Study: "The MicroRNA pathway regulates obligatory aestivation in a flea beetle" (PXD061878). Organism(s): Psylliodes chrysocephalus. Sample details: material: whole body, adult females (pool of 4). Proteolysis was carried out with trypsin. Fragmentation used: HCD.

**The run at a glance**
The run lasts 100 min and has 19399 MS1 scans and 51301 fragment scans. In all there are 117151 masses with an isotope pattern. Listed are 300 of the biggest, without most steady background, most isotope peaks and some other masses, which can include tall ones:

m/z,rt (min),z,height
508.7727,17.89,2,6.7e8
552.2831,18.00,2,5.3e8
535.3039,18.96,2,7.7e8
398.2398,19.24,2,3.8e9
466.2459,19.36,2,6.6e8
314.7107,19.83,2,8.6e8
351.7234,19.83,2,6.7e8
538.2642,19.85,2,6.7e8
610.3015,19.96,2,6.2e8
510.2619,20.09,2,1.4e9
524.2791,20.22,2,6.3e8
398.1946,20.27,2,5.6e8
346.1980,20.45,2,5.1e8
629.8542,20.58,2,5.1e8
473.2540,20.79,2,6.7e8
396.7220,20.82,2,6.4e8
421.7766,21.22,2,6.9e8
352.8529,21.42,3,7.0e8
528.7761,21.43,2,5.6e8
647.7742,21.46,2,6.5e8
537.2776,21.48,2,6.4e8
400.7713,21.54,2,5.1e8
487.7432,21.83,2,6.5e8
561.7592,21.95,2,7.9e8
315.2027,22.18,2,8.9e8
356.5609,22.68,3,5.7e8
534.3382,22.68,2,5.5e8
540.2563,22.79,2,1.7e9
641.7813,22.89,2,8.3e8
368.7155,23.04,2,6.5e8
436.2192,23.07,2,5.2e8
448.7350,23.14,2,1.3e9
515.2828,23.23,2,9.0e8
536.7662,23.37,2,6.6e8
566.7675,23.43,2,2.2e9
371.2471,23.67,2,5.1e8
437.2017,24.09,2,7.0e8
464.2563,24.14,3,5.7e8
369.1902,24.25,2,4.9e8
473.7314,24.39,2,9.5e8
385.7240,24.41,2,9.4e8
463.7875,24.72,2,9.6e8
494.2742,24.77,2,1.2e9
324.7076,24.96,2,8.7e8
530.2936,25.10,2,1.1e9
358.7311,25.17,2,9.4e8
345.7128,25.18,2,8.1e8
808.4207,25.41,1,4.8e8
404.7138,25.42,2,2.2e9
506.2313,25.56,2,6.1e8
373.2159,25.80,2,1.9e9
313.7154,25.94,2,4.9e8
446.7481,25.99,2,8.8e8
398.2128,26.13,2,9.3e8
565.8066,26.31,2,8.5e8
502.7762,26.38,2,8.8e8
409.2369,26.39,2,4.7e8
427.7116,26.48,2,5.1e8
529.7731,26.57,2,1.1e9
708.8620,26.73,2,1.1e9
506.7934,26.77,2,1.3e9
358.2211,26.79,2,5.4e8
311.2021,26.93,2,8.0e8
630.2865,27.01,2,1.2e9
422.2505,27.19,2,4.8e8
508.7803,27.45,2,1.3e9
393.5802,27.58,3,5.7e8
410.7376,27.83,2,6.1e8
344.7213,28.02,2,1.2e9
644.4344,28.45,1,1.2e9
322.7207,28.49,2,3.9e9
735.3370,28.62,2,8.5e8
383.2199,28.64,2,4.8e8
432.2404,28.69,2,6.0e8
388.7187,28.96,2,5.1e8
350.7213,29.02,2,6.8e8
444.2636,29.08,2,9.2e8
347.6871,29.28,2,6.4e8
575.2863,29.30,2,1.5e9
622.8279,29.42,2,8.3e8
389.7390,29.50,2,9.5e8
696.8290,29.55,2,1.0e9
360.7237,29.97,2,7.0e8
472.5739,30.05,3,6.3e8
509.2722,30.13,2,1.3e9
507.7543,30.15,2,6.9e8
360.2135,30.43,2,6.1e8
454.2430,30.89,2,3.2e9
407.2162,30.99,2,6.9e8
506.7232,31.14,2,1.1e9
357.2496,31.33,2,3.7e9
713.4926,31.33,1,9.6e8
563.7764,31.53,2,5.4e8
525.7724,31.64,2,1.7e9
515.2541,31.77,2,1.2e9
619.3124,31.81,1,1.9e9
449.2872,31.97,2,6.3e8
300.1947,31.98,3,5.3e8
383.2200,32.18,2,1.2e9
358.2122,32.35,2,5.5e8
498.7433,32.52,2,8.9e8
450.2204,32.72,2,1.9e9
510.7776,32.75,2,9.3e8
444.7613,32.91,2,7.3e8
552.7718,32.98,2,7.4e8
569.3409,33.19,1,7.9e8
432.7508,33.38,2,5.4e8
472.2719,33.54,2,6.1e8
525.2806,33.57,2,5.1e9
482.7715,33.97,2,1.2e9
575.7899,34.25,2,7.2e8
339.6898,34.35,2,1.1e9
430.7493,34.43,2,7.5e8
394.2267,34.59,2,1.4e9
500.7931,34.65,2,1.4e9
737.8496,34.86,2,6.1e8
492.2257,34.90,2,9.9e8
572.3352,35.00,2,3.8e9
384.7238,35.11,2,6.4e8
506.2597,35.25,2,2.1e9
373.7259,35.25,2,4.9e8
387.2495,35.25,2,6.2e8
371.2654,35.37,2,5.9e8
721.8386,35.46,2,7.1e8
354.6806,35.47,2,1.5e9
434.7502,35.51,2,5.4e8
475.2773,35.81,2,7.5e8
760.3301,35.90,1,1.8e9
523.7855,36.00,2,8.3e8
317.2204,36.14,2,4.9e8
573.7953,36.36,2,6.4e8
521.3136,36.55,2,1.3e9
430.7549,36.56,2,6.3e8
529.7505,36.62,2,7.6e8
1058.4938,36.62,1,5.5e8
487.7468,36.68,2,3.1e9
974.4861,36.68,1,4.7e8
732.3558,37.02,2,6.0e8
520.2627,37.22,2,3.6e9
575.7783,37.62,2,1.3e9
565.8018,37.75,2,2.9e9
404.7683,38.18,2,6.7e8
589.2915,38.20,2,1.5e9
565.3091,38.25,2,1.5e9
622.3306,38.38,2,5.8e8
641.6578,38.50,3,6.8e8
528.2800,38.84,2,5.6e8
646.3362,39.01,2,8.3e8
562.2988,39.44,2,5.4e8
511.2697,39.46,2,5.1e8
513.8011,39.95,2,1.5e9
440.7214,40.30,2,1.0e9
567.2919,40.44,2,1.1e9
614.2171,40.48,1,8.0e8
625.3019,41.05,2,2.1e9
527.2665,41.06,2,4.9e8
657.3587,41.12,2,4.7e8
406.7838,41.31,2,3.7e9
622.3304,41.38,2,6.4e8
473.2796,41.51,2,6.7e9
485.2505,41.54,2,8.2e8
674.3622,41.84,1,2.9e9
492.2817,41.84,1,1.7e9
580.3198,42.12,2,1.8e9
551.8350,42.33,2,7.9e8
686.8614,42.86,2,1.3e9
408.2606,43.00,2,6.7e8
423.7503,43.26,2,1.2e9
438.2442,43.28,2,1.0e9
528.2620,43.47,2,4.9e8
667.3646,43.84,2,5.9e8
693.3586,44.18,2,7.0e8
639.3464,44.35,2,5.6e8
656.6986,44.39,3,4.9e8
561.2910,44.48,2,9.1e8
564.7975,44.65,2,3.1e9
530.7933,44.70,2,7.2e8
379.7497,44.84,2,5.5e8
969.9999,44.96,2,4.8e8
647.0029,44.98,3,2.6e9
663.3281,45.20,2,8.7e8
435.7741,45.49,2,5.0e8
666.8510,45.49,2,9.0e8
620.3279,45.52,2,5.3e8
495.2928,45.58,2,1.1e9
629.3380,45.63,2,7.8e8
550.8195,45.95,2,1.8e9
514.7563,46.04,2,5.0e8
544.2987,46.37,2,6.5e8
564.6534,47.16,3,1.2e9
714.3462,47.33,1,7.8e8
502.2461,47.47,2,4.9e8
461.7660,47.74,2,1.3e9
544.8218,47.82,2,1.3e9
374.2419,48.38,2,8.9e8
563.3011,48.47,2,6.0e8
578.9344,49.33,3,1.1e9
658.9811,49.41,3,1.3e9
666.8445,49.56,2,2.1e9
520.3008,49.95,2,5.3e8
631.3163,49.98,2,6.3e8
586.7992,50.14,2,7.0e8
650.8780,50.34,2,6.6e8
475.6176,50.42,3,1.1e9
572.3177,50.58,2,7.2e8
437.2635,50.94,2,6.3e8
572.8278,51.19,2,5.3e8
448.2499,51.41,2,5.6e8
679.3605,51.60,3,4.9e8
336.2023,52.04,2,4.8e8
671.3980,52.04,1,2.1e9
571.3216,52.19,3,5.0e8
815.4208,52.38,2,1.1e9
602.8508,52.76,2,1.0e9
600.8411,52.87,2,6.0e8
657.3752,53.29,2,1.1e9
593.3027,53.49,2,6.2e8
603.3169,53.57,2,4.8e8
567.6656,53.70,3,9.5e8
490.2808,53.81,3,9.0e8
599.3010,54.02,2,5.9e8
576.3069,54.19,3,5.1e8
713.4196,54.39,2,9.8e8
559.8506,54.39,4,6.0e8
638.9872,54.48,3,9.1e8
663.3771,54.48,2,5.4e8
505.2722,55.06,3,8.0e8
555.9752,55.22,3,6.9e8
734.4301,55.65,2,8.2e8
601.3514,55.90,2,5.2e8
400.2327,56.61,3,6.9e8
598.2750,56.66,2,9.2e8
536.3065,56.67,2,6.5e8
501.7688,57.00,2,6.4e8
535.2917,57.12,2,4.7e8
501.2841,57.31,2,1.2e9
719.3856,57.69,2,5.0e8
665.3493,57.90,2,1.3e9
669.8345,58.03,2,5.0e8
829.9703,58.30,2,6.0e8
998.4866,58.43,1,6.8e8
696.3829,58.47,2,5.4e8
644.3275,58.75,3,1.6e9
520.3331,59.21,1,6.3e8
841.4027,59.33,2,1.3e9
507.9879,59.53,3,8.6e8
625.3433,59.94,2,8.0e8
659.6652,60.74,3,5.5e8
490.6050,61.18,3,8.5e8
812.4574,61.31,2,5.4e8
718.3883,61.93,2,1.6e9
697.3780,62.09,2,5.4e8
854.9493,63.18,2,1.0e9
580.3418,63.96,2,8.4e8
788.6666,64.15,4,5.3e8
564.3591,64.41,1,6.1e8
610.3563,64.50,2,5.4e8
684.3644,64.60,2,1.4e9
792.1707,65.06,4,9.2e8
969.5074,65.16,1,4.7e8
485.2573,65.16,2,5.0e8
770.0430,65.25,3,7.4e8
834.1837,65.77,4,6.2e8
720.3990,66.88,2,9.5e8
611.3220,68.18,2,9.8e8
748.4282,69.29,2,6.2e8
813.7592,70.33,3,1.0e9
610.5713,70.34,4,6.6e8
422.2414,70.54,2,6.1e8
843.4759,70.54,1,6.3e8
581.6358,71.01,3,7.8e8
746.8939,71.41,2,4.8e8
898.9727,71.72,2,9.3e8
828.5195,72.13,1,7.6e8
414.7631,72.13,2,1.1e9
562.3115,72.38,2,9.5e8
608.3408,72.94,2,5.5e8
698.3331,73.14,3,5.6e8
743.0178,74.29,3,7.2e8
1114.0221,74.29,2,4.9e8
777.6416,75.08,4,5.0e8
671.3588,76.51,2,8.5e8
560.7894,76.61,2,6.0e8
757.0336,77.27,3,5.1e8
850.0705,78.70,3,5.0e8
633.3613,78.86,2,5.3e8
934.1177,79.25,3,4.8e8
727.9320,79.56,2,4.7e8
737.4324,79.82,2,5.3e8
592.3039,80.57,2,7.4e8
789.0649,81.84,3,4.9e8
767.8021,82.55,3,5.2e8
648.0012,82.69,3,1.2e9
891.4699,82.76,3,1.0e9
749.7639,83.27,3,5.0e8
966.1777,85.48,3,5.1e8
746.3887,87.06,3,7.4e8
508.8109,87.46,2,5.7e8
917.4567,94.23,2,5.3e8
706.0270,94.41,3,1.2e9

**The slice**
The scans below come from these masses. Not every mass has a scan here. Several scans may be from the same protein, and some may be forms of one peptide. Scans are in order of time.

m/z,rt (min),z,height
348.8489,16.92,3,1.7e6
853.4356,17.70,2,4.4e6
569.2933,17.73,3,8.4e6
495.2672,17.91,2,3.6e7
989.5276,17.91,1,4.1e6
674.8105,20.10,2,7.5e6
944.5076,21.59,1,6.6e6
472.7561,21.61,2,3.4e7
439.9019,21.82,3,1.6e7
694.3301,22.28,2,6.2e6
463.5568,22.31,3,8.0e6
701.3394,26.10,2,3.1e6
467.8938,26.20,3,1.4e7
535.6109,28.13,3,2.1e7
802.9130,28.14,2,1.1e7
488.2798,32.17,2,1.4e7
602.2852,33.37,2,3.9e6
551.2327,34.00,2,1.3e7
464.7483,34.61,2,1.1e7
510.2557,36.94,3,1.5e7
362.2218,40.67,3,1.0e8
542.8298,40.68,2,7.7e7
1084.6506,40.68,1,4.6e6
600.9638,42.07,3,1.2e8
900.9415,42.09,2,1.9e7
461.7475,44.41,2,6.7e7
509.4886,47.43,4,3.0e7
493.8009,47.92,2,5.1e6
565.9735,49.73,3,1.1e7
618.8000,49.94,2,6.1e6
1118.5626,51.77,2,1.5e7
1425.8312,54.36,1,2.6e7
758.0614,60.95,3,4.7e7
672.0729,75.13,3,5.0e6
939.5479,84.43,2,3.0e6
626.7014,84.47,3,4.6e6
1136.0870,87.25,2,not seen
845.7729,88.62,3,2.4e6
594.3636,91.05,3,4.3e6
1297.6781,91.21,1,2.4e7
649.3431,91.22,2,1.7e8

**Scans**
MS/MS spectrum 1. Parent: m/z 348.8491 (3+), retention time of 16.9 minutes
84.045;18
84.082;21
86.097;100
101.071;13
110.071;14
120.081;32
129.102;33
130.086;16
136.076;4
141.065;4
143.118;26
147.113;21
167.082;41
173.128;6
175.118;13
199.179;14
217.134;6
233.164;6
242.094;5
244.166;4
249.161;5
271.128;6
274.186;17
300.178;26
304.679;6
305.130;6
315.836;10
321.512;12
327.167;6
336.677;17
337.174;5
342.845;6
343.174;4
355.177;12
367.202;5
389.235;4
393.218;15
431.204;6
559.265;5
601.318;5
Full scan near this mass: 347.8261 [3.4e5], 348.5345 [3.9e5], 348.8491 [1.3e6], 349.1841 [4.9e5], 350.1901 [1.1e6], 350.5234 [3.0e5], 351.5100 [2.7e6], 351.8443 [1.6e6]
Shortlist: unidentified

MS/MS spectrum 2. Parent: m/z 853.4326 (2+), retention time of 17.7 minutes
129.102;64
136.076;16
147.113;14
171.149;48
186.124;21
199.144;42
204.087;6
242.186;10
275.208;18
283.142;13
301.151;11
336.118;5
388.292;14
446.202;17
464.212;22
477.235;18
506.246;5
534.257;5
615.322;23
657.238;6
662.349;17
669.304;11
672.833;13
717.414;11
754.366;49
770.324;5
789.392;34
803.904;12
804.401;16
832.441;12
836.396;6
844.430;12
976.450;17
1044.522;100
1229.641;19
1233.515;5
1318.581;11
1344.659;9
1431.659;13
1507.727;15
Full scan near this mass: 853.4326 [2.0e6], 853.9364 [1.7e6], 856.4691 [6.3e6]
Shortlist:
1) VVYDGKPDDEAELKK (confidence 99%)
Annotated peaks: 147.113 (y1 +K) | 275.208 (y2 +K) | 388.292 (y3 +L) | 717.414 (y6 +EAE) | 832.441 (y7 +D) | 1044.522 (y9 +PD) | 1229.641 (y11 +GK) | 615.322 (y11^2+) | 1344.659 (y12 +D) | 672.833 (y12^2+) | 1507.727 (y13 +Y) | 754.366 (y13^2+) | 803.904 (y14^2+ +V) | 199.144 (b2 +VV) | 477.235 (b4 +YD) | 534.257 (b5 +G) | 662.349 (b6 +K) | 1318.581 (b12) | 1431.659 (b13 +L) | 129.102 (y1-H2O) | 171.149 (a2) | 844.430 (parent-H2O^2+) | 186.124 (GK internal) | 242.186 (LK internal) | 301.151 (DGK internal) | 336.118 (YDG internal) | 464.212 (YDGK internal) | 657.238 (PDDEAE internal) | 136.076 (immonium Y) | 804.401 (y14^2+ iso1)

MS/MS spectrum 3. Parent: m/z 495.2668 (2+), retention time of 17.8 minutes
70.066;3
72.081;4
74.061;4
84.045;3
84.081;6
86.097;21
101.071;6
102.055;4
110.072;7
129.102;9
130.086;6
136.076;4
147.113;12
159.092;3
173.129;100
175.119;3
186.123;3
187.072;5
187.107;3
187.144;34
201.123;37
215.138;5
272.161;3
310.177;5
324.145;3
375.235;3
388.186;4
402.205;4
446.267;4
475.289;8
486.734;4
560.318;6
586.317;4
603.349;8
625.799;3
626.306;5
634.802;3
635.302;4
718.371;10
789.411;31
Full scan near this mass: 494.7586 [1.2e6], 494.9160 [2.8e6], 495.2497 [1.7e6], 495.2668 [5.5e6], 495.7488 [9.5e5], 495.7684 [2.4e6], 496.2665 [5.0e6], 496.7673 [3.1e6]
Shortlist:
1) SLADQGSAIK (confidence 99%)
Annotated peaks: 147.113 (y1 +K) | 475.289 (y5) | 603.349 (y6 +Q) | 718.371 (y7 +D) | 789.411 (y8 +A) | 201.123 (b2 +SL) | 272.161 (b3 +A) | 129.102 (y1-H2O) | 130.086 (y1-NH3) | 586.317 (y6-NH3) | 173.129 (a2) | 187.072 (AD internal) | 84.045 (immonium Q-NH3) | 84.081 (immonium K-NH3) | 86.097 (immonium L/I) | 101.071 (immonium Q)

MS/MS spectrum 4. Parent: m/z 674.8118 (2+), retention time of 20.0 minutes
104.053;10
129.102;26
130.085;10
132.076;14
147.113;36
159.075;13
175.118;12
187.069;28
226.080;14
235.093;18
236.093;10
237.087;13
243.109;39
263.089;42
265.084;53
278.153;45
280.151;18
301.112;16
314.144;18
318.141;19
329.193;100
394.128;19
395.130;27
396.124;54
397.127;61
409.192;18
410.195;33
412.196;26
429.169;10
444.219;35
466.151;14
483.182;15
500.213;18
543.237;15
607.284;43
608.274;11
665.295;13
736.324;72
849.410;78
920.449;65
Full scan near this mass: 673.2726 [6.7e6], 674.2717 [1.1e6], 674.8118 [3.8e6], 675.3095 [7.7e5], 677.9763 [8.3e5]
Shortlist:
1) GENQAIEYN[Deamidated]GPR (confidence 99%)
Annotated peaks: 175.118 (y1 +R) | 329.193 (y3 +GP) | 444.219 (y4 +N[Deamidated]) | 607.284 (y5 +Y) | 736.324 (y6 +E) | 849.410 (y7 +I) | 920.449 (y8 +A) | 187.069 (b2 +GE) | 301.112 (b3 +N) | 429.169 (b4 +Q) | 500.213 (b5 +A) | 483.182 (b5-NH3) | 159.075 (a2) | 243.109 (NQ internal) | 314.144 (NQA internal)

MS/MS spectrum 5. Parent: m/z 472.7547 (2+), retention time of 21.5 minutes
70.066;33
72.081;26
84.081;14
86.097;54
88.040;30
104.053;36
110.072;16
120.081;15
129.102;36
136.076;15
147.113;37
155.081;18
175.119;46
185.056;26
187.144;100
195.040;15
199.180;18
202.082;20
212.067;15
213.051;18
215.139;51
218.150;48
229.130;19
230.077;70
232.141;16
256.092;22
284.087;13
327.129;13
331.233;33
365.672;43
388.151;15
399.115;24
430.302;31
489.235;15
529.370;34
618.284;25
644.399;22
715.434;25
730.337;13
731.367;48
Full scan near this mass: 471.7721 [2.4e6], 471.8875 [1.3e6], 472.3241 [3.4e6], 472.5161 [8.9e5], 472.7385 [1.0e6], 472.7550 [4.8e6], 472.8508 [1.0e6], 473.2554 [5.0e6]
Shortlist:
1) DNADVVIAK (confidence 99%)
Annotated peaks: 147.113 (y1 +K) | 218.150 (y2 +A) | 331.233 (y3 +I) | 430.302 (y4 +V) | 529.370 (y5 +V) | 644.399 (y6 +D) | 715.434 (y7 +A) | 230.077 (b2 +DN) | 129.102 (y1-H2O) | 212.067 (b2-H2O) | 213.051 (b2-NH3) | 284.087 (b3-NH3) | 399.115 (b4-NH3) | 88.040 (a1) | 202.082 (a2) | 72.081 (immonium V) | 84.081 (immonium K-NH3) | 86.097 (immonium L/I)

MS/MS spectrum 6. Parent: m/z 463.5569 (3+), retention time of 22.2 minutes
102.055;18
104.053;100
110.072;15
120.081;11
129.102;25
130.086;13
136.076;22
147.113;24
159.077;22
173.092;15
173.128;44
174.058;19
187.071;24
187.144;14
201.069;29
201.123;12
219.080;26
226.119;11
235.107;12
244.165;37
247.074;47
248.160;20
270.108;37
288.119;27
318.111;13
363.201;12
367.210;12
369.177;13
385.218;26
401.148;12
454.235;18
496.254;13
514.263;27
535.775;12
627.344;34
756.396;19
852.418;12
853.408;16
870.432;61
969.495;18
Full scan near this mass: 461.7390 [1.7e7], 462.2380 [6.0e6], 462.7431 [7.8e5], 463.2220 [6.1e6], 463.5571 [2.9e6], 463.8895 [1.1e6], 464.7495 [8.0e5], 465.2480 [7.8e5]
Shortlist:
1) MDATVNELEHTK selected as M+1 (confidence 99%)
Annotated peaks: 147.113 (y1 +K) | 248.160 (y2 +T) | 385.218 (y3 +H) | 514.263 (y4 +E) | 627.344 (y5 +L) | 870.432 (y7 +NE) | 969.495 (y8 +V) | 535.775 (y9^2+ +T) | 247.074 (b2 +MD) | 318.111 (b3 +A) | 129.102 (y1-H2O) | 130.086 (y1-NH3) | 367.210 (y3-H2O) | 496.254 (y4-H2O) | 852.418 (y7-H2O) | 853.408 (y7-NH3) | 401.148 (b4-H2O) | 219.080 (a2) | 159.077 (DA-CO internal) | 173.092 (AT internal) | 173.128 (TV-CO internal) | 187.071 (DA internal) | 201.123 (TV internal) | 270.108 (DAT-H2O internal) | 288.119 (DAT internal) | 102.055 (immonium E) | 104.053 (immonium M) | 110.072 (immonium H)

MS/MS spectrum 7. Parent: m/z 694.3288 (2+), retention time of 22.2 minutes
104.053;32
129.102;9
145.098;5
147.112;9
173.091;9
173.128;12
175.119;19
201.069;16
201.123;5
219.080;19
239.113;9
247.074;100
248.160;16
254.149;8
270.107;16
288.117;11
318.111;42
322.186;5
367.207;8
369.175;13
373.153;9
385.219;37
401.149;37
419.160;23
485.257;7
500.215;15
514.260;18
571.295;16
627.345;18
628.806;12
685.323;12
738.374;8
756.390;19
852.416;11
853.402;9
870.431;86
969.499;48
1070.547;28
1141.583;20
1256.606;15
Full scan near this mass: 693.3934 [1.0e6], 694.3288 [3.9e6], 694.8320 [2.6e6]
Shortlist:
1) MDATVNELEHTK (confidence 99%)
Annotated peaks: 147.112 (y1 +K) | 248.160 (y2 +T) | 385.219 (y3 +H) | 514.260 (y4 +E) | 627.345 (y5 +L) | 756.390 (y6 +E) | 870.431 (y7 +N) | 969.499 (y8 +V) | 485.257 (y8^2+) | 1070.547 (y9 +T) | 1141.583 (y10 +A) | 571.295 (y10^2+) | 1256.606 (y11 +D) | 628.806 (y11^2+) | 247.074 (b2 +MD) | 318.111 (b3 +A) | 419.160 (b4 +T) | 129.102 (y1-H2O) | 367.207 (y3-H2O) | 738.374 (y6-H2O) | 852.416 (y7-H2O) | 853.402 (y7-NH3) | 401.149 (b4-H2O) | 500.215 (b5-H2O) | 219.080 (a2) | 685.323 (parent-H2O^2+) | 145.098 (AT-CO internal) | 173.091 (AT internal) | 173.128 (TV-CO internal) | 201.123 (TV internal) | 239.113 (HT internal) | 270.107 (DAT-H2O internal) | 288.117 (DAT internal) | 104.053 (immonium M)

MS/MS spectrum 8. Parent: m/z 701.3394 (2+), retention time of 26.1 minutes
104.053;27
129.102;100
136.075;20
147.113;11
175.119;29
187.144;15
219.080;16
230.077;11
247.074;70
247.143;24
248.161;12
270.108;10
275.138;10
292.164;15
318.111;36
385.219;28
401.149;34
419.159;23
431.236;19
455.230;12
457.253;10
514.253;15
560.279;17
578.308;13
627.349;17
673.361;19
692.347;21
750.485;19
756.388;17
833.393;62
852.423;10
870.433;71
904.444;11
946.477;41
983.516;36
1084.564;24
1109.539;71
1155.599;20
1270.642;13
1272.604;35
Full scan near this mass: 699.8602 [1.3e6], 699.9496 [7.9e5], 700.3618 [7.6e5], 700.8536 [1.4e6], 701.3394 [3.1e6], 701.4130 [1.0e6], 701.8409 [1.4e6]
Shortlist: unknown

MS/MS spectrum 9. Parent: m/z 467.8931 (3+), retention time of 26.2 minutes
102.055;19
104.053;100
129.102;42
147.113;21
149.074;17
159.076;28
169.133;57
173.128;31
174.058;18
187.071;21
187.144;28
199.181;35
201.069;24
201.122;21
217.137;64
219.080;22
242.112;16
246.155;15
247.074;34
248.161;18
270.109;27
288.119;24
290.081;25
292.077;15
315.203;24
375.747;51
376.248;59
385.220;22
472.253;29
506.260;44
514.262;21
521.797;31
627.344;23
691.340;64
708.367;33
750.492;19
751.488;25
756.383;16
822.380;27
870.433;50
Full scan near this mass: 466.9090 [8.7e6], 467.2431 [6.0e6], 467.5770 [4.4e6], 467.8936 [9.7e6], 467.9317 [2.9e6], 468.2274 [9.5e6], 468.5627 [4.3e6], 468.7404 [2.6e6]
Shortlist: none found

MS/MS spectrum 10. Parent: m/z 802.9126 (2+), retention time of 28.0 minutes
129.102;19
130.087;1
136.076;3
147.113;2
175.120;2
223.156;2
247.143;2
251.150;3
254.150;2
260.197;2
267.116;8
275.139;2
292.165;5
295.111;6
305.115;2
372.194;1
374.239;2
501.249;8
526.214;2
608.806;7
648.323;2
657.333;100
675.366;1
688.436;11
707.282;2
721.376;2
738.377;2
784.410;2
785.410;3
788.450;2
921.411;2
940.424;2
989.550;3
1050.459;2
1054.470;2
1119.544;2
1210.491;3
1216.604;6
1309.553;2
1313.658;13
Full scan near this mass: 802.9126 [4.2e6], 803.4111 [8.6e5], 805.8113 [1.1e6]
Shortlist:
1) YKPPTDDLTAENLK (confidence 99%)
Annotated peaks: 147.113 (y1 +K) | 260.197 (y2 +L) | 374.239 (y3 +N) | 675.366 (y6 +TAE) | 788.450 (y7 +L) | 1119.544 (y10 +TDD) | 1216.604 (y11 +P) | 608.806 (y11^2+) | 1313.658 (y12 +P) | 657.333 (y12^2+) | 721.376 (y13^2+ +K) | 292.165 (b2 +YK) | 129.102 (y1-H2O) | 130.087 (y1-NH3) | 648.323 (y12-H2O^2+) | 275.139 (b2-NH3) | 372.194 (b3-NH3) | 526.214 (PPTDD internal) | 136.076 (immonium Y)

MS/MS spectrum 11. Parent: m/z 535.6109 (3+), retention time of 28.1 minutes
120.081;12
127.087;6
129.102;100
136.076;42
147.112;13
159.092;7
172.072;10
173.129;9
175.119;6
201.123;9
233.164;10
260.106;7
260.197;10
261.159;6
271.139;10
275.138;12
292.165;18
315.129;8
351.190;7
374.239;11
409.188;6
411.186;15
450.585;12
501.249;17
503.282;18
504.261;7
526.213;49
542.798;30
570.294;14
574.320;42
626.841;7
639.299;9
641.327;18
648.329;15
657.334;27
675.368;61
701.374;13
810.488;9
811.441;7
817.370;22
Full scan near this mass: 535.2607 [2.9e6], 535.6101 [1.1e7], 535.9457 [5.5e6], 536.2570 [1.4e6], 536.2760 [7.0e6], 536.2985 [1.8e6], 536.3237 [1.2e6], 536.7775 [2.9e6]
Same neutral mass as scan 10, at another charge and at about the same time. Shared peaks include that scan's b2, y1, y2, y3, y6 and y12^2+.
Shortlist:
1) YKPPTDDLTAENLK (confidence 99%)
Annotated peaks: 147.112 (y1 +K) | 260.197 (y2 +L) | 374.239 (y3 +N) | 503.282 (y4 +E) | 574.320 (y5 +A) | 675.368 (y6 +T) | 657.334 (y12^2+) | 292.165 (b2 +YK) | 817.370 (b7) | 409.188 (b7^2+) | 129.102 (y1-H2O) | 648.329 (y12-H2O^2+) | 275.138 (b2-NH3) | 570.294 (b5-NH3) | 315.129 (AEN internal) | 411.186 (PPTD internal) | 526.213 (PPTDD internal) | 639.299 (PPTDDL internal) | 136.076 (immonium Y)

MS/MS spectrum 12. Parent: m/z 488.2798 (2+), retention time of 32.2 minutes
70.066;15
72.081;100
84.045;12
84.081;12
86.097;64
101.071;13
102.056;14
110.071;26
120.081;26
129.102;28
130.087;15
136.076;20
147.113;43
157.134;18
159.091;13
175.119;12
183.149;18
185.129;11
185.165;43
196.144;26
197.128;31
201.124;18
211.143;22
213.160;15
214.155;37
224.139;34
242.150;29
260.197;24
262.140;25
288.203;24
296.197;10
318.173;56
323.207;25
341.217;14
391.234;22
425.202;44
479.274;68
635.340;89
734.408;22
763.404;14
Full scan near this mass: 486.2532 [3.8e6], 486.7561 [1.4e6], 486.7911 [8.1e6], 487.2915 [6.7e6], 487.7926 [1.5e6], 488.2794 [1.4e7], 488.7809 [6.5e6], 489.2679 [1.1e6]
Shortlist:
1) QLVPIYDK (confidence 99%)
Annotated peaks: 147.113 (y1 +K) | 262.140 (y2 +D) | 425.202 (y3 +Y) | 635.340 (y5 +PI) | 318.173 (y5^2+) | 734.408 (y6 +V) | 242.150 (b2 +QL) | 341.217 (b3 +V) | 129.102 (y1-H2O) | 130.087 (y1-NH3) | 224.139 (b2-H2O) | 323.207 (b3-H2O) | 101.071 (a1) | 214.155 (a2) | 479.274 (parent-H2O^2+) | 183.149 (PI-CO internal) | 185.165 (LV-CO internal) | 197.128 (VP internal) | 211.143 (PI internal) | 213.160 (LV internal) | 70.066 (immonium P) | 72.081 (immonium V) | 84.045 (immonium Q-NH3) | 84.081 (immonium K-NH3) | 86.097 (immonium L/I) | 136.076 (immonium Y)

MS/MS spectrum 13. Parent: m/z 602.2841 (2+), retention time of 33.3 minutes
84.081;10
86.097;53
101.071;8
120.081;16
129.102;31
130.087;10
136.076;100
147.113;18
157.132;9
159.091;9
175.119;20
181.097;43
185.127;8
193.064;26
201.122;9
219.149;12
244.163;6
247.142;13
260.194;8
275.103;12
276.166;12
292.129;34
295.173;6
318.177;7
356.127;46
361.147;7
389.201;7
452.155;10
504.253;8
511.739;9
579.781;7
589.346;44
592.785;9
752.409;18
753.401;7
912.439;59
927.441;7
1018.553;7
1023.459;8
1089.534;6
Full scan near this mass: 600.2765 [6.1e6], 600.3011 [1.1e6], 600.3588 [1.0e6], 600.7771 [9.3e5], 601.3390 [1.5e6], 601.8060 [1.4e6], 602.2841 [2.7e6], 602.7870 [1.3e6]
Shortlist:
1) YQC[Carbamidomethyl]YPAFVR (confidence 98%)
Annotated peaks: 175.119 (y1 +R) | 589.346 (y5) | 295.173 (y5^2+) | 752.409 (y6 +Y) | 912.439 (y7 +C[Carbamidomethyl]) | 292.129 (b2 +YQ) | 452.155 (b3 +C[Carbamidomethyl]) | 1023.459 (y8-NH3) | 275.103 (b2-NH3) | 219.149 (FV-CO internal) | 247.142 (FV internal) | 101.071 (immonium Q) | 120.081 (immonium F) | 136.076 (immonium Y)

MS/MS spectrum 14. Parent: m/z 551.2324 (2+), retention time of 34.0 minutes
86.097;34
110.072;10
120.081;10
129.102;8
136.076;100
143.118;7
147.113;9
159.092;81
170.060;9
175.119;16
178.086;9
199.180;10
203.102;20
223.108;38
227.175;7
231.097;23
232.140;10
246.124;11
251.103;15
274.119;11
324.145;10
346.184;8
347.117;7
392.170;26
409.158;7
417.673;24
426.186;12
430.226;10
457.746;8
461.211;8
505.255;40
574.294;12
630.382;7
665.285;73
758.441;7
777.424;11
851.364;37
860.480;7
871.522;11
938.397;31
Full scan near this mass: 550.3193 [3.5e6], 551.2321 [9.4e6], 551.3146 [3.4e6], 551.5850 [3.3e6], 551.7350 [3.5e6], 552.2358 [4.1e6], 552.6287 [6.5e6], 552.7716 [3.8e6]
Shortlist:
1) YSWC[Carbamidomethyl]LC[Carbamidomethyl]GR (confidence 99%)
Annotated peaks: 175.119 (y1 +R) | 232.140 (y2 +G) | 392.170 (y3 +C[Carbamidomethyl]) | 505.255 (y4 +L) | 665.285 (y5 +C[Carbamidomethyl]) | 851.364 (y6 +W) | 426.186 (y6^2+) | 938.397 (y7 +S) | 251.103 (b2 +YS) | 417.673 (y6-NH3^2+) | 223.108 (a2) | 246.124 (SW-CO internal) | 274.119 (SW internal) | 347.117 (WC[Carbamidomethyl] internal) | 86.097 (immonium L/I) | 136.076 (immonium Y) | 159.092 (immonium W)

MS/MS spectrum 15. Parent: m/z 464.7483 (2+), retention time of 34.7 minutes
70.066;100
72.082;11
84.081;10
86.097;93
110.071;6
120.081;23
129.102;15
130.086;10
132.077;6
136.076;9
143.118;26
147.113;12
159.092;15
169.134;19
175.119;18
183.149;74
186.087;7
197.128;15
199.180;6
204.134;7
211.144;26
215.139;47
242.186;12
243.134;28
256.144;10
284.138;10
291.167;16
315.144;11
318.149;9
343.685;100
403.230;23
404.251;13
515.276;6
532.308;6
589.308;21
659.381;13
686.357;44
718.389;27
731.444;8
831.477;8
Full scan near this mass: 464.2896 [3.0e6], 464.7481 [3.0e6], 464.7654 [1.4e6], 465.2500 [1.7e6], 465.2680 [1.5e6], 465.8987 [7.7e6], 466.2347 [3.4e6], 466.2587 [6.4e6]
Shortlist:
1) IEPWLDR (confidence 95%)
Annotated peaks: 175.119 (y1 +R) | 403.230 (y3 +LD) | 589.308 (y4 +W) | 686.357 (y5 +P) | 343.685 (y5^2+) | 243.134 (b2 +IE) | 215.139 (a2) | 256.144 (PW-CO internal) | 284.138 (PW internal) | 70.066 (immonium P) | 86.097 (immonium L/I) | 159.092 (immonium W)

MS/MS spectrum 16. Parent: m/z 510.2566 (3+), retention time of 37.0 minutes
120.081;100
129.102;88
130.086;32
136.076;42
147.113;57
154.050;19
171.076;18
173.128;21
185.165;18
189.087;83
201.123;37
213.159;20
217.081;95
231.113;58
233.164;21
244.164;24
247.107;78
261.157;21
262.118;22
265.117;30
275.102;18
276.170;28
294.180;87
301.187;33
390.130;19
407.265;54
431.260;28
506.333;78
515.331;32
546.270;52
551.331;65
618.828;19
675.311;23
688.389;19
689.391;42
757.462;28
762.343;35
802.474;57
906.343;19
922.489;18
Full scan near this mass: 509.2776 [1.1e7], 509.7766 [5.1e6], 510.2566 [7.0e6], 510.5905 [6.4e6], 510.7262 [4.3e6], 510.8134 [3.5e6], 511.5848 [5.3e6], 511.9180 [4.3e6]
Shortlist:
1) EYDAKDDSVVLFK (confidence 99%)
Annotated peaks: 147.113 (y1 +K) | 294.180 (y2 +F) | 407.265 (y3 +L) | 506.333 (y4 +V) | 922.489 (y8) | 618.828 (y11^2+ +DAK) | 129.102 (y1-H2O) | 130.086 (y1-NH3) | 276.170 (y2-H2O) | 275.102 (b2-H2O) | 390.130 (b3-H2O) | 906.343 (b8-H2O) | 265.117 (a2) | 120.081 (immonium F) | 136.076 (immonium Y)

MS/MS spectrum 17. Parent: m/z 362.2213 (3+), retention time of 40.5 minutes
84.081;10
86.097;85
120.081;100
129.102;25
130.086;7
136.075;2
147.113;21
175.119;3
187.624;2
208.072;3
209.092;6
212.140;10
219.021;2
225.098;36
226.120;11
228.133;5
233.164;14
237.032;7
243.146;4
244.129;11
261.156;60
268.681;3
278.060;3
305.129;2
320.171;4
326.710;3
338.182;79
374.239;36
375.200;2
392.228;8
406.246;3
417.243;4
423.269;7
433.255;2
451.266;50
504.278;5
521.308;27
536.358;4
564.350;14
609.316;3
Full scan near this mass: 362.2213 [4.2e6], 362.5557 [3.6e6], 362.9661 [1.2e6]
Shortlist:
1) SHLLLFLNK (confidence 99%)
Annotated peaks: 147.113 (y1 +K) | 261.156 (y2 +N) | 374.239 (y3 +L) | 187.624 (y3^2+) | 521.308 (y4 +F) | 225.098 (b2 +SH) | 338.182 (b3 +L) | 451.266 (b4 +L) | 564.350 (b5 +L) | 129.102 (y1-H2O) | 130.086 (y1-NH3) | 243.146 (y2-H2O) | 244.129 (y2-NH3) | 504.278 (y4-NH3) | 320.171 (b3-H2O) | 433.255 (b4-H2O) | 423.269 (a4) | 536.358 (a5) | 228.133 (LN internal) | 375.200 (FLN internal) | 84.081 (immonium K-NH3) | 86.097 (immonium L/I) | 120.081 (immonium F)

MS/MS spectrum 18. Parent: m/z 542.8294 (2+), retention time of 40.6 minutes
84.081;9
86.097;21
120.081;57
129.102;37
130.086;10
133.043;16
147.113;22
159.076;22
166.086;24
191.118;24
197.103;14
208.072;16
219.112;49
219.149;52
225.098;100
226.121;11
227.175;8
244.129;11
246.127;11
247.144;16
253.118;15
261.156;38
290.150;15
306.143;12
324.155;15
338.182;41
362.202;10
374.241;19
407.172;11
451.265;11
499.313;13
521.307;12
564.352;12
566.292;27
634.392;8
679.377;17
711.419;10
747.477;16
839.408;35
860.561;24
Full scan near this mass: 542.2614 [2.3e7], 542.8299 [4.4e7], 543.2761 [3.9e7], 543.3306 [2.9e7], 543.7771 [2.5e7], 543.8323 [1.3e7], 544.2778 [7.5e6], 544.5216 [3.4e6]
The same neutral mass as scan 17, at another charge and at about the same time. Shared peaks include scan 17's b2, b3, b4, b5, y1, y2, y3 and y4.
Shortlist:
1) SHLLLFLNK (confidence 99%)
Annotated peaks: 147.113 (y1 +K) | 261.156 (y2 +N) | 374.241 (y3 +L) | 521.307 (y4 +F) | 634.392 (y5 +L) | 747.477 (y6 +L) | 860.561 (y7 +L) | 499.313 (y8^2+ +H) | 225.098 (b2 +SH) | 338.182 (b3 +L) | 451.265 (b4 +L) | 564.352 (b5 +L) | 711.419 (b6 +F) | 129.102 (y1-H2O) | 130.086 (y1-NH3) | 244.129 (y2-NH3) | 197.103 (a2) | 227.175 (LL internal) | 84.081 (immonium K-NH3) | 86.097 (immonium L/I) | 120.081 (immonium F)
Apparently also in the isolation window: VFC[Carbamidomethyl]IGFTNK, charge 2, m/z 543.28; its peaks: 247.144 (b2) | 362.202 (y3) | 407.172 (b3) | 566.292 (y5) | 679.377 (y6) | 839.408 (y7)

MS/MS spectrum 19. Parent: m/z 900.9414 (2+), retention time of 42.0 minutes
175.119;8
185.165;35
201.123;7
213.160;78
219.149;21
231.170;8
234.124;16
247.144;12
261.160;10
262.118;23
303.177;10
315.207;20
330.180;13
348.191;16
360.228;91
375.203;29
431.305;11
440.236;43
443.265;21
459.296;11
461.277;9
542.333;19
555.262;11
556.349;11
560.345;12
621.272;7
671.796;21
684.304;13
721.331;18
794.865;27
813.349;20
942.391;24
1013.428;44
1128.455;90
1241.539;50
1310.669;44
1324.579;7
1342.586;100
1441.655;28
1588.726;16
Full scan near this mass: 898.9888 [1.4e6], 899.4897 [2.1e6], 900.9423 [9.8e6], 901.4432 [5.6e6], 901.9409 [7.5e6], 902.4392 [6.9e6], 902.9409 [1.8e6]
Shortlist:
1) VLFVTIDAEEEDHQR (confidence 99%)
Annotated peaks: 175.119 (y1 +R) | 303.177 (y2 +Q) | 440.236 (y3 +H) | 555.262 (y4 +D) | 684.304 (y5 +E) | 813.349 (y6 +E) | 942.391 (y7 +E) | 1013.428 (y8 +A) | 1128.455 (y9 +D) | 1241.539 (y10 +I) | 621.272 (y10^2+) | 1342.586 (y11 +T) | 671.796 (y11^2+) | 1441.655 (y12 +V) | 721.331 (y12^2+) | 1588.726 (y13 +F) | 794.865 (y13^2+) | 213.160 (b2 +VL) | 360.228 (b3 +F) | 459.296 (b4 +V) | 560.345 (b5 +T) | 1324.579 (y11-H2O) | 542.333 (b5-H2O) | 185.165 (a2) | 201.123 (VT internal) | 219.149 (FV-CO internal) | 247.144 (FV internal) | 261.160 (LF internal) | 330.180 (FVT-H2O internal) | 348.191 (FVT internal) | 461.277 (LFVT internal)

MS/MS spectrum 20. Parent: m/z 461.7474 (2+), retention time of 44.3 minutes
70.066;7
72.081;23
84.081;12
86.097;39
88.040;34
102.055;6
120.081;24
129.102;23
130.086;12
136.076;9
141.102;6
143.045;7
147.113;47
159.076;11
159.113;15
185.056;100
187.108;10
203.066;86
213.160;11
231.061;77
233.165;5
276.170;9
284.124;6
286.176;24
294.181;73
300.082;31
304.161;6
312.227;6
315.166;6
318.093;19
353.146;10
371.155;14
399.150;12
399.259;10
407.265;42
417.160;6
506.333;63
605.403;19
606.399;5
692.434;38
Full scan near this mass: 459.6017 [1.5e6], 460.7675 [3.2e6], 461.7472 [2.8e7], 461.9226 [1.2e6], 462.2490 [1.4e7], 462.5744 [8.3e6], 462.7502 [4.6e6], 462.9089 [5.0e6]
Against scan 16, this peptide measures about 606.27 Da lighter. The peaks in common include scan 16's y1, y2, y3 and y4.
Shortlist:
1) DDSVVLFK (confidence 99%)
Annotated peaks: 147.113 (y1 +K) | 294.181 (y2 +F) | 407.265 (y3 +L) | 506.333 (y4 +V) | 605.403 (y5 +V) | 692.434 (y6 +S) | 231.061 (b2 +DD) | 318.093 (b3 +S) | 417.160 (b4 +V) | 129.102 (y1-H2O) | 130.086 (y1-NH3) | 276.170 (y2-H2O) | 300.082 (b3-H2O) | 399.150 (b4-H2O) | 88.040 (a1) | 203.066 (a2) | 159.113 (SV-CO internal) | 187.108 (SV internal) | 213.160 (VL internal) | 286.176 (SVV internal) | 312.227 (VVL internal) | 399.259 (SVVL internal) | 72.081 (immonium V) | 84.081 (immonium K-NH3) | 86.097 (immonium L/I) | 120.081 (immonium F)

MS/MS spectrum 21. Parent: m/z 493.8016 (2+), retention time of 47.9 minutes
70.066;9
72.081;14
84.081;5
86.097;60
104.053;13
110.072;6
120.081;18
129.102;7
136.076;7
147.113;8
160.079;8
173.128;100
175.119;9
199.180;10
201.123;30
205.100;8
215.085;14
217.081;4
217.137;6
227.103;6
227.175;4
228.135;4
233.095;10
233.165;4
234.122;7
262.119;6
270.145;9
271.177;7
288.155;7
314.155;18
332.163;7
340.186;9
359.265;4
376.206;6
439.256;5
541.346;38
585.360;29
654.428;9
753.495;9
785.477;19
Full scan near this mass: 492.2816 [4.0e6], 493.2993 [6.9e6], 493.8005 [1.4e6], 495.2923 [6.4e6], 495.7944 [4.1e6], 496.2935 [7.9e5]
Shortlist: unidentified

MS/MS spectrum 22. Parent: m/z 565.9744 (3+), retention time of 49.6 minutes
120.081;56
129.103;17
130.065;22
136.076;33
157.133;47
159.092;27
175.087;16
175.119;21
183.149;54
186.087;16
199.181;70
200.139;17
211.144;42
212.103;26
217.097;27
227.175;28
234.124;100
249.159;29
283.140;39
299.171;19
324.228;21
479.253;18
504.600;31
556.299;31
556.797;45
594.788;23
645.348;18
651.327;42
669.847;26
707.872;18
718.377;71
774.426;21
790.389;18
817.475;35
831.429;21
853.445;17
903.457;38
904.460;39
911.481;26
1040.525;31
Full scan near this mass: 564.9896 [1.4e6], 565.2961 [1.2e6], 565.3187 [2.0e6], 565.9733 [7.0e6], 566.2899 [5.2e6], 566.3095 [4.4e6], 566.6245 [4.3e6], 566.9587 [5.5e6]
Shortlist:
1) ALPLLVEFNHDTAQK (confidence 60%)
2) FLPPYDAIEFLKSR (confidence 5%)
Different peptides fit this precursor.
Annotated peaks under the best match: 594.788 (y10^2+) | 651.327 (y11^2+ +L) | 707.872 (y12^2+ +L) | 504.600 (y13^3+ +P) | 129.103 (y1-H2O) | 157.133 (a2) | 120.081 (immonium F)

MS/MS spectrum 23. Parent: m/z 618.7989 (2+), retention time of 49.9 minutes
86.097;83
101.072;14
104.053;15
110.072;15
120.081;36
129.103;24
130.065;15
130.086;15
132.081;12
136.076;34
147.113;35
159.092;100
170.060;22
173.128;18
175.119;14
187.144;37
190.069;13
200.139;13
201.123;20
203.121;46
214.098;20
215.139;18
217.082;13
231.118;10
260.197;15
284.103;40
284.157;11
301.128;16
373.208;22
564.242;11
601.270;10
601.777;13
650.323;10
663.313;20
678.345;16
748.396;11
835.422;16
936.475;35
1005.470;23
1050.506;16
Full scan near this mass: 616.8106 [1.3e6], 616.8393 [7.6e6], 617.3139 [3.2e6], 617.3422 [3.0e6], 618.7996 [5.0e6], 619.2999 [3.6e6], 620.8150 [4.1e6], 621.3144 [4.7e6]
Shortlist: no peptide assigned

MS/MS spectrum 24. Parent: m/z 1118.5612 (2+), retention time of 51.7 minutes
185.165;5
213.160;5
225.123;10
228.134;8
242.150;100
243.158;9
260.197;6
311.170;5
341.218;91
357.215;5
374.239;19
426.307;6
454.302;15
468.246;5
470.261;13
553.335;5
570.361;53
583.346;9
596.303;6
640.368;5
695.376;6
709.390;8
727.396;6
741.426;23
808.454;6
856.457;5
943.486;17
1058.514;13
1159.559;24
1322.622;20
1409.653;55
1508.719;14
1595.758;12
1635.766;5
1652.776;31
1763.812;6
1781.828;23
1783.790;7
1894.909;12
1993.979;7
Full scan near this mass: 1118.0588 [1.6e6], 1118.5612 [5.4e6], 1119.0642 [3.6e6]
Shortlist:
1) IQVIEGSVSYTDSDGNPVNLK selected as M+1 (confidence 99%)
Annotated peaks: 260.197 (y2 +LK) | 374.239 (y3 +N) | 570.361 (y5 +PV) | 741.426 (y7 +GN) | 856.457 (y8 +D) | 943.486 (y9 +S) | 1058.514 (y10 +D) | 1159.559 (y11 +T) | 1322.622 (y12 +Y) | 1409.653 (y13 +S) | 1508.719 (y14 +V) | 1595.758 (y15 +S) | 1652.776 (y16 +G) | 1781.828 (y17 +E) | 1894.909 (y18 +I) | 1993.979 (y19 +V) | 242.150 (b2 +IQ) | 341.218 (b3 +V) | 454.302 (b4 +I) | 583.346 (b5 +E) | 640.368 (b6 +G) | 727.396 (b7 +S) | 357.215 (y3-NH3) | 553.335 (y5-NH3) | 1635.766 (y16-NH3) | 1763.812 (y17-H2O) | 225.123 (b2-NH3) | 709.390 (b7-H2O) | 808.454 (b8-H2O) | 426.307 (a4) | 185.165 (VI-CO internal) | 213.160 (VI internal) | 228.134 (QV internal) | 311.170 (NPV internal) | 470.261 (QVIE internal)

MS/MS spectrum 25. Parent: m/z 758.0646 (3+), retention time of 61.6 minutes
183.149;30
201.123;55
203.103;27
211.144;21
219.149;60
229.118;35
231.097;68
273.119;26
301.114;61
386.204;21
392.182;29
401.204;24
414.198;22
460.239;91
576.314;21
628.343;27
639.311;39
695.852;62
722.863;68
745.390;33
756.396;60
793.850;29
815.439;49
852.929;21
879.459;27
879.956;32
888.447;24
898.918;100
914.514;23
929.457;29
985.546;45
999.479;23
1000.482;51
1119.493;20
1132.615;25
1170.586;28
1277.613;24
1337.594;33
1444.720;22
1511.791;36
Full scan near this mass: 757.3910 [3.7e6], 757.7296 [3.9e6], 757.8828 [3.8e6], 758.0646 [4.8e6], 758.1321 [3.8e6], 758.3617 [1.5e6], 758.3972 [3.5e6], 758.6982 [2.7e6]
Shortlist:
1) FVQSNALPLLVEFNHDTAQK selected as M+1 (confidence 45%)
Annotated peaks: 1511.791 (y13) | 756.396 (y13^2+) | 219.149 (a2)

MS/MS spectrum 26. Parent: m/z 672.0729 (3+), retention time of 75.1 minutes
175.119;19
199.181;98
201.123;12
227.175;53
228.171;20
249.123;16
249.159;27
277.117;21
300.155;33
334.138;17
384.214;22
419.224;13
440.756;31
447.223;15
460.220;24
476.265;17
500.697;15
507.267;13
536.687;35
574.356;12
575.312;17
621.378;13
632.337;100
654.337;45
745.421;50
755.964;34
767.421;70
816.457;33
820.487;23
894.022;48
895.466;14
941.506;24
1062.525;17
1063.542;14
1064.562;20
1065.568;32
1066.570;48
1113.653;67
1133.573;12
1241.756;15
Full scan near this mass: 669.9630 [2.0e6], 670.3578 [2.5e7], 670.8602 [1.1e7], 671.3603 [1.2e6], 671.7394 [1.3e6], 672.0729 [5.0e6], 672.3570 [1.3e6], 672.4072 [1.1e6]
Shortlist:
1) LLFEGIVKPTELVNLSLK selected as M+1 (confidence 90%)
Annotated peaks: 574.356 (y5) | 1113.653 (y10) | 1241.756 (y11 +K) | 621.378 (y11^2+) | 755.964 (y14^2+ +GIV) | 820.487 (y15^2+ +E) | 894.022 (y16^2+ +F) | 227.175 (b2 +LL) | 199.181 (a2) | 300.155 (EGI internal) | 334.138 (FEG internal) | 447.223 (LFEG internal)

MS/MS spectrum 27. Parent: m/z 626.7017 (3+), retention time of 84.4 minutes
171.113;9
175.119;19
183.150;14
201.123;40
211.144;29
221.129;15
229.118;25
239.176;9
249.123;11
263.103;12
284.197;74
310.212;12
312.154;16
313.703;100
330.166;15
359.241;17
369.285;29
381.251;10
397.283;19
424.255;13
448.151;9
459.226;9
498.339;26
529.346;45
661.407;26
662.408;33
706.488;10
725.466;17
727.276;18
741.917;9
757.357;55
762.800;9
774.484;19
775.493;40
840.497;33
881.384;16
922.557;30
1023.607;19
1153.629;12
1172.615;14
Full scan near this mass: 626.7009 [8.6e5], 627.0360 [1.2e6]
Shortlist:
1) LGLIPLVNSMDVPGILAR (confidence 99%)
Annotated peaks: 175.119 (y1 +R) | 359.241 (y3 +LA) | 529.346 (y5 +GI) | 313.703 (y6^2+ +P) | 725.466 (y7 +V) | 840.497 (y8 +D) | 1172.615 (y11 +NSM) | 171.113 (b2 +LG) | 284.197 (b3 +L) | 397.283 (b4 +I) | 706.488 (b7 +PLV) | 1153.629 (b11) | 369.285 (a4) | 310.212 (PLV internal) | 312.154 (DVP internal) | 381.251 (GLIP internal) | 424.255 (PLVN internal) | 448.151 (NSMD internal)
Apparently also in the isolation window: DLTFLYPLLR, charge 2, m/z 625.86; its peaks: 229.118 (b2) | 330.166 (b3) | 498.339 (y4) | 661.407 (y5) | 774.484 (y6)

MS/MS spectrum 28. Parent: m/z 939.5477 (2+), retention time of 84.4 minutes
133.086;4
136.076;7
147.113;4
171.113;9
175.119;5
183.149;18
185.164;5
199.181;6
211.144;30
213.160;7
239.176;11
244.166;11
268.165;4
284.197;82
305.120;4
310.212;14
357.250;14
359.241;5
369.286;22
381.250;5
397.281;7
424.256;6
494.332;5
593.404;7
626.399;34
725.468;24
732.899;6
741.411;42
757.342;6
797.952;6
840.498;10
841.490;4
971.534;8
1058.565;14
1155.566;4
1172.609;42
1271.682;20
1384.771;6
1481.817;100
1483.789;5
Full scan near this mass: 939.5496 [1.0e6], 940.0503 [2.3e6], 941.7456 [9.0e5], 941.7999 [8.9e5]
Same neutral mass as scan 27, in a different charge state and at about the same time. The peaks in common include scan 27's b2, b3, b4, y1, y3, y7, y8 and y11.
Shortlist:
1) LGLIPLVNSMDVPGILAR (confidence 99%)
Annotated peaks: 175.119 (y1 +R) | 359.241 (y3 +LA) | 626.399 (y6 +PGI) | 725.468 (y7 +V) | 840.498 (y8 +D) | 971.534 (y9 +M) | 1058.565 (y10 +S) | 1172.609 (y11 +N) | 1271.682 (y12 +V) | 1384.771 (y13 +L) | 1481.817 (y14 +P) | 741.411 (y14^2+) | 797.952 (y15^2+ +I) | 171.113 (b2 +LG) | 284.197 (b3 +L) | 397.281 (b4 +I) | 494.332 (b5 +P) | 732.899 (y14-NH3^2+) | 369.286 (a4) | 183.149 (IP-CO internal) | 185.164 (LV-CO internal) | 211.144 (IP internal) | 213.160 (LV internal) | 268.165 (PGI internal) | 310.212 (PLV internal) | 381.250 (GLIP internal) | 424.256 (PLVN internal)

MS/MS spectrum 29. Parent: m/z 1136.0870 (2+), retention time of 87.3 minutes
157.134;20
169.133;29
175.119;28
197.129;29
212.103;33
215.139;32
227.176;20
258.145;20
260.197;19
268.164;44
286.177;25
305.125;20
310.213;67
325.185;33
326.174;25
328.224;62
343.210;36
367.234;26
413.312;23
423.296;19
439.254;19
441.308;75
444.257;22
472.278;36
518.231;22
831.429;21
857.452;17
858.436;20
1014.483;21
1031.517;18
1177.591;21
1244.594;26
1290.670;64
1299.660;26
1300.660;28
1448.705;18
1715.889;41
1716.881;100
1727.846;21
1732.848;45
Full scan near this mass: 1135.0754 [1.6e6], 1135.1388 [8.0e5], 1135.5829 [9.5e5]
Shortlist: none found

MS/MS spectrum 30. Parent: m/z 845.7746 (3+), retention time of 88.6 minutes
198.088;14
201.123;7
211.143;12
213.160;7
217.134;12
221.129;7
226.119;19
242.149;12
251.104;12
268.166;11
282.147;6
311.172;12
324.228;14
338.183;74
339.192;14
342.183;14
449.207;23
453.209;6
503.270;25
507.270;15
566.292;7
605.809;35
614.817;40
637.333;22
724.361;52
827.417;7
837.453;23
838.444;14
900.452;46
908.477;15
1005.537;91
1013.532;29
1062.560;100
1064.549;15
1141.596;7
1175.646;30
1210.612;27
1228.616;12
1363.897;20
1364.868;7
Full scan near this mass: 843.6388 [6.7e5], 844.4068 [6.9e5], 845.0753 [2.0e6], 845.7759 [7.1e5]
Shortlist:
1) LPIISSC[Carbamidomethyl]EIQSMLGPALSALDYR selected as M+1 (confidence 98%)
Annotated peaks: 338.183 (y2 +YR) | 453.209 (y3 +D) | 566.292 (y4 +L) | 637.333 (y5 +A) | 724.361 (y6 +S) | 837.453 (y7 +L) | 908.477 (y8 +A) | 1005.537 (y9 +P) | 503.270 (y9^2+) | 1062.560 (y10 +G) | 1175.646 (y11 +L) | 211.143 (b2 +LP) | 324.228 (b3 +I) | 900.452 (b8) | 1013.532 (b9 +I) | 1141.596 (b10 +Q) | 1228.616 (b11 +S) | 1210.612 (b11-H2O) | 201.123 (IS internal) | 226.119 (GPA internal) | 242.149 (IQ internal) | 268.166 (LGP internal)

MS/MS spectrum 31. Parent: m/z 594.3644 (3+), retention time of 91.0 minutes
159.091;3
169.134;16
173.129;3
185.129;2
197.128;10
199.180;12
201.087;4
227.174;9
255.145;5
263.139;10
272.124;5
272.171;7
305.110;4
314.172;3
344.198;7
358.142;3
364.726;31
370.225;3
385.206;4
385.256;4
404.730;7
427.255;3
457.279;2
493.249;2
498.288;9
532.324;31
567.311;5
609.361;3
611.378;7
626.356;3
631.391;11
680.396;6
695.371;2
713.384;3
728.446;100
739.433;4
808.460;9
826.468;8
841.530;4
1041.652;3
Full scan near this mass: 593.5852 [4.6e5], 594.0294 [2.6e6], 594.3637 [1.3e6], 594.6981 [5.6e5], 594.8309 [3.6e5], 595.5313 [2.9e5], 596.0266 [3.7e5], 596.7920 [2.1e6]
Shortlist:
1) LLAEALQSLIPVFIPR selected as M+1 (confidence 99%)
Annotated peaks: 272.171 (y2 +PR) | 385.256 (y3 +I) | 532.324 (y4 +F) | 631.391 (y5 +V) | 728.446 (y6 +P) | 364.726 (y6^2+) | 841.530 (y7 +I) | 1041.652 (y9 +SL) | 227.174 (b2 +LL) | 427.255 (b4 +AE) | 498.288 (b5 +A) | 611.378 (b6 +L) | 739.433 (b7 +Q) | 826.468 (b8 +S) | 255.145 (y2-NH3) | 808.460 (b8-H2O) | 199.180 (a2) | 169.134 (PV-CO internal) | 185.129 (LA internal) | 197.128 (PV internal) | 201.087 (AE internal) | 272.124 (AEA internal) | 314.172 (LAE internal) | 344.198 (PVF internal) | 385.206 (LAEA internal) | 457.279 (IPVF internal)

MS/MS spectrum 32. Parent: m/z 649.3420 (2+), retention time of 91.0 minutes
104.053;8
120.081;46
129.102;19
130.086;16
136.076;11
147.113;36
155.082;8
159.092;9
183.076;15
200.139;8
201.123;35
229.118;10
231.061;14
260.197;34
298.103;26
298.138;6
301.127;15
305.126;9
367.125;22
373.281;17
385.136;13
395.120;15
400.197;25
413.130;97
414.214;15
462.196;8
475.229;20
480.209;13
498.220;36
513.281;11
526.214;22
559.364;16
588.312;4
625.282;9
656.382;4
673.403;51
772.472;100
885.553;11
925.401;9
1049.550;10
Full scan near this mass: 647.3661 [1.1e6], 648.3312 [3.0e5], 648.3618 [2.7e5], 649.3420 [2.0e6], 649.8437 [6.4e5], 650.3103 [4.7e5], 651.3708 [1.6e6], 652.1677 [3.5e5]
Shortlist:
1) [Gln->pyro-Glu]-QADDIVNWLLK (confidence 99%)
Annotated peaks: 147.113 (y1 +K) | 260.197 (y2 +L) | 373.281 (y3 +L) | 559.364 (y4 +W) | 673.403 (y5 +N) | 772.472 (y6 +V) | 885.553 (y7 +I) | 183.076 (b2 +[Gln->pyro-Glu]-QA) | 298.103 (b3 +D) | 413.130 (b4 +D) | 526.214 (b5 +I) | 625.282 (b6 +V) | 925.401 (b8 +NW) | 129.102 (y1-H2O) | 130.086 (y1-NH3) | 656.382 (y5-NH3) | 395.120 (b4-H2O) | 155.082 (a2) | 385.136 (a4) | 498.220 (a5) | 201.123 (DI-CO internal) | 229.118 (DI internal) | 231.061 (DD internal) | 301.127 (NW internal) | 400.197 (VNW internal) | 414.214 (NWL internal) | 513.281 (IVNW internal) | 159.092 (immonium W)

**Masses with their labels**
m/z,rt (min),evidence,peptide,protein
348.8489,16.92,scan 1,not assigned,-
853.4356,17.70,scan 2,VVYDGKPDDEAELKK,Protein disulfide-isomerase (A0A9P0GF67)
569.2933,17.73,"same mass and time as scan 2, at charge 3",VVYDGKPDDEAELKK,Protein disulfide-isomerase (A0A9P0GF67)
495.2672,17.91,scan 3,SLADQGSAIK,Protein disulfide-isomerase (A0A9P0GF67)
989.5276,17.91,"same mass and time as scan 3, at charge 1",SLADQGSAIK,Protein disulfide-isomerase (A0A9P0GF67)
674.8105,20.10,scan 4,GENQAIEYN[Deamidated]GPR,Protein disulfide-isomerase (A0A9P0GF67)
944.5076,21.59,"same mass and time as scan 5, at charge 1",DNADVVIAK,Protein disulfide-isomerase (A0A9P0GF67)
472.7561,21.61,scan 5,DNADVVIAK,Protein disulfide-isomerase (A0A9P0GF67)
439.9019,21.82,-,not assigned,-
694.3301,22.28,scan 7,MDATVNELEHTK,Protein disulfide-isomerase (A0A9P0GF67)
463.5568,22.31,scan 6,MDATVNELEHTK selected as M+1,Protein disulfide-isomerase (A0A9P0GF67)
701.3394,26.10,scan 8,not assigned,-
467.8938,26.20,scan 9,not assigned,-
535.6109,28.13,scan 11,YKPPTDDLTAENLK,Protein disulfide-isomerase (A0A9P0GF67)
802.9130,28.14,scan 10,YKPPTDDLTAENLK,Protein disulfide-isomerase (A0A9P0GF67)
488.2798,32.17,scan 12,QLVPIYDK,Protein disulfide-isomerase (A0A9P0GF67)
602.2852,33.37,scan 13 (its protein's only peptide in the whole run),YQC[Carbamidomethyl]YPAFVR,Uncharacterized protein (A0A9P0CMS3) (rests on one peptide)
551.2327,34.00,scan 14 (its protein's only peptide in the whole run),YSWC[Carbamidomethyl]LC[Carbamidomethyl]GR,Iron-binding zinc finger CDGSH type domain-containing protein (A0A9P0GAE2) (rests on one peptide)
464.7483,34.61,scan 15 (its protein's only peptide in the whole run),IEPWLDR,ATP-dependent (S)-NAD(P)H-hydrate dehydratase (A0A9P0CNA4) (rests on one peptide)
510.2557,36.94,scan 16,EYDAKDDSVVLFK,Protein disulfide-isomerase (A0A9P0GF67)
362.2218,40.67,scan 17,SHLLLFLNK,Protein disulfide-isomerase (A0A9P0GF67)
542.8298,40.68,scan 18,SHLLLFLNK,Protein disulfide-isomerase (A0A9P0GF67)
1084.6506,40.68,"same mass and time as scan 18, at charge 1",SHLLLFLNK,Protein disulfide-isomerase (A0A9P0GF67)
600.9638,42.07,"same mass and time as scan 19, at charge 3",VLFVTIDAEEEDHQR,Protein disulfide-isomerase (A0A9P0GF67)
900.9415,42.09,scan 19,VLFVTIDAEEEDHQR,Protein disulfide-isomerase (A0A9P0GF67)
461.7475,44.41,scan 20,DDSVVLFK,Protein disulfide-isomerase (A0A9P0GF67)
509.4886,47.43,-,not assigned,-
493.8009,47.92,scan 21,not assigned,-
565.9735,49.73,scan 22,ALPLLVEFNHDTAQK (uncertain),"Protein disulfide-isomerase (A0A9P0GF67), if the peptide is right"
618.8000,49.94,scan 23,not assigned,-
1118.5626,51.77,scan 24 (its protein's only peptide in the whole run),IQVIEGSVSYTDSDGNPVNLK selected as M+1,Uncharacterized protein (A0A9P0GCT4) (rests on one peptide)
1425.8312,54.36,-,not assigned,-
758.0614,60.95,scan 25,FVQSNALPLLVEFNHDTAQK selected as M+1 (only a guess),"Protein disulfide-isomerase (A0A9P0GF67), if the peptide is right"
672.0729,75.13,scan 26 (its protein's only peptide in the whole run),LLFEGIVKPTELVNLSLK selected as M+1,GatA (rests on one peptide)
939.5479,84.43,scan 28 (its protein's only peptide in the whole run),LGLIPLVNSMDVPGILAR,GatA (rests on one peptide)
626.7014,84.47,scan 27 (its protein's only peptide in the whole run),LGLIPLVNSMDVPGILAR,GatA (rests on one peptide)
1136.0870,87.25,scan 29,not assigned,-
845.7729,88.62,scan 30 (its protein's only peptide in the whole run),LPIISSC[Carbamidomethyl]EIQSMLGPALSALDYR selected as M+1,Uncharacterized protein (A0A9P0D0W5) (rests on one peptide)
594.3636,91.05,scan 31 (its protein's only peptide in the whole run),LLAEALQSLIPVFIPR selected as M+1,Membrane-associated protein Hem (A0A9P0CH16) (rests on one peptide)
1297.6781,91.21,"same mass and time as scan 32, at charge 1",[Gln->pyro-Glu]-QADDIVNWLLK,Protein disulfide-isomerase (A0A9P0GF67)
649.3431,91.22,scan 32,[Gln->pyro-Glu]-QADDIVNWLLK,Protein disulfide-isomerase (A0A9P0GF67)

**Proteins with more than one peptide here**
- Scans 2, 3, 4, 5, 6, 7, 10, 11, 12, 16, 17, 18, 19, 20 and 32: 12 peptides of Protein disulfide-isomerase (PSYICH_LOCUS9341, A0A9P0GF67). These scans cover residues 72-81, 121-131, 195-207, 214-228, 256-264, 287-301, 328-341, 403-410, 417-437 and 450-461 of its 498 residues. Scans 22 and 25 may belong here too.
- Scans 26, 27 and 28: 2 peptides of Glutamyl-tRNA(Gln) amidotransferase subunit A, mitochondrial (GatA, A0A9P0CUP3). These scans cover residues 16-33 and 206-223 of its 494 residues.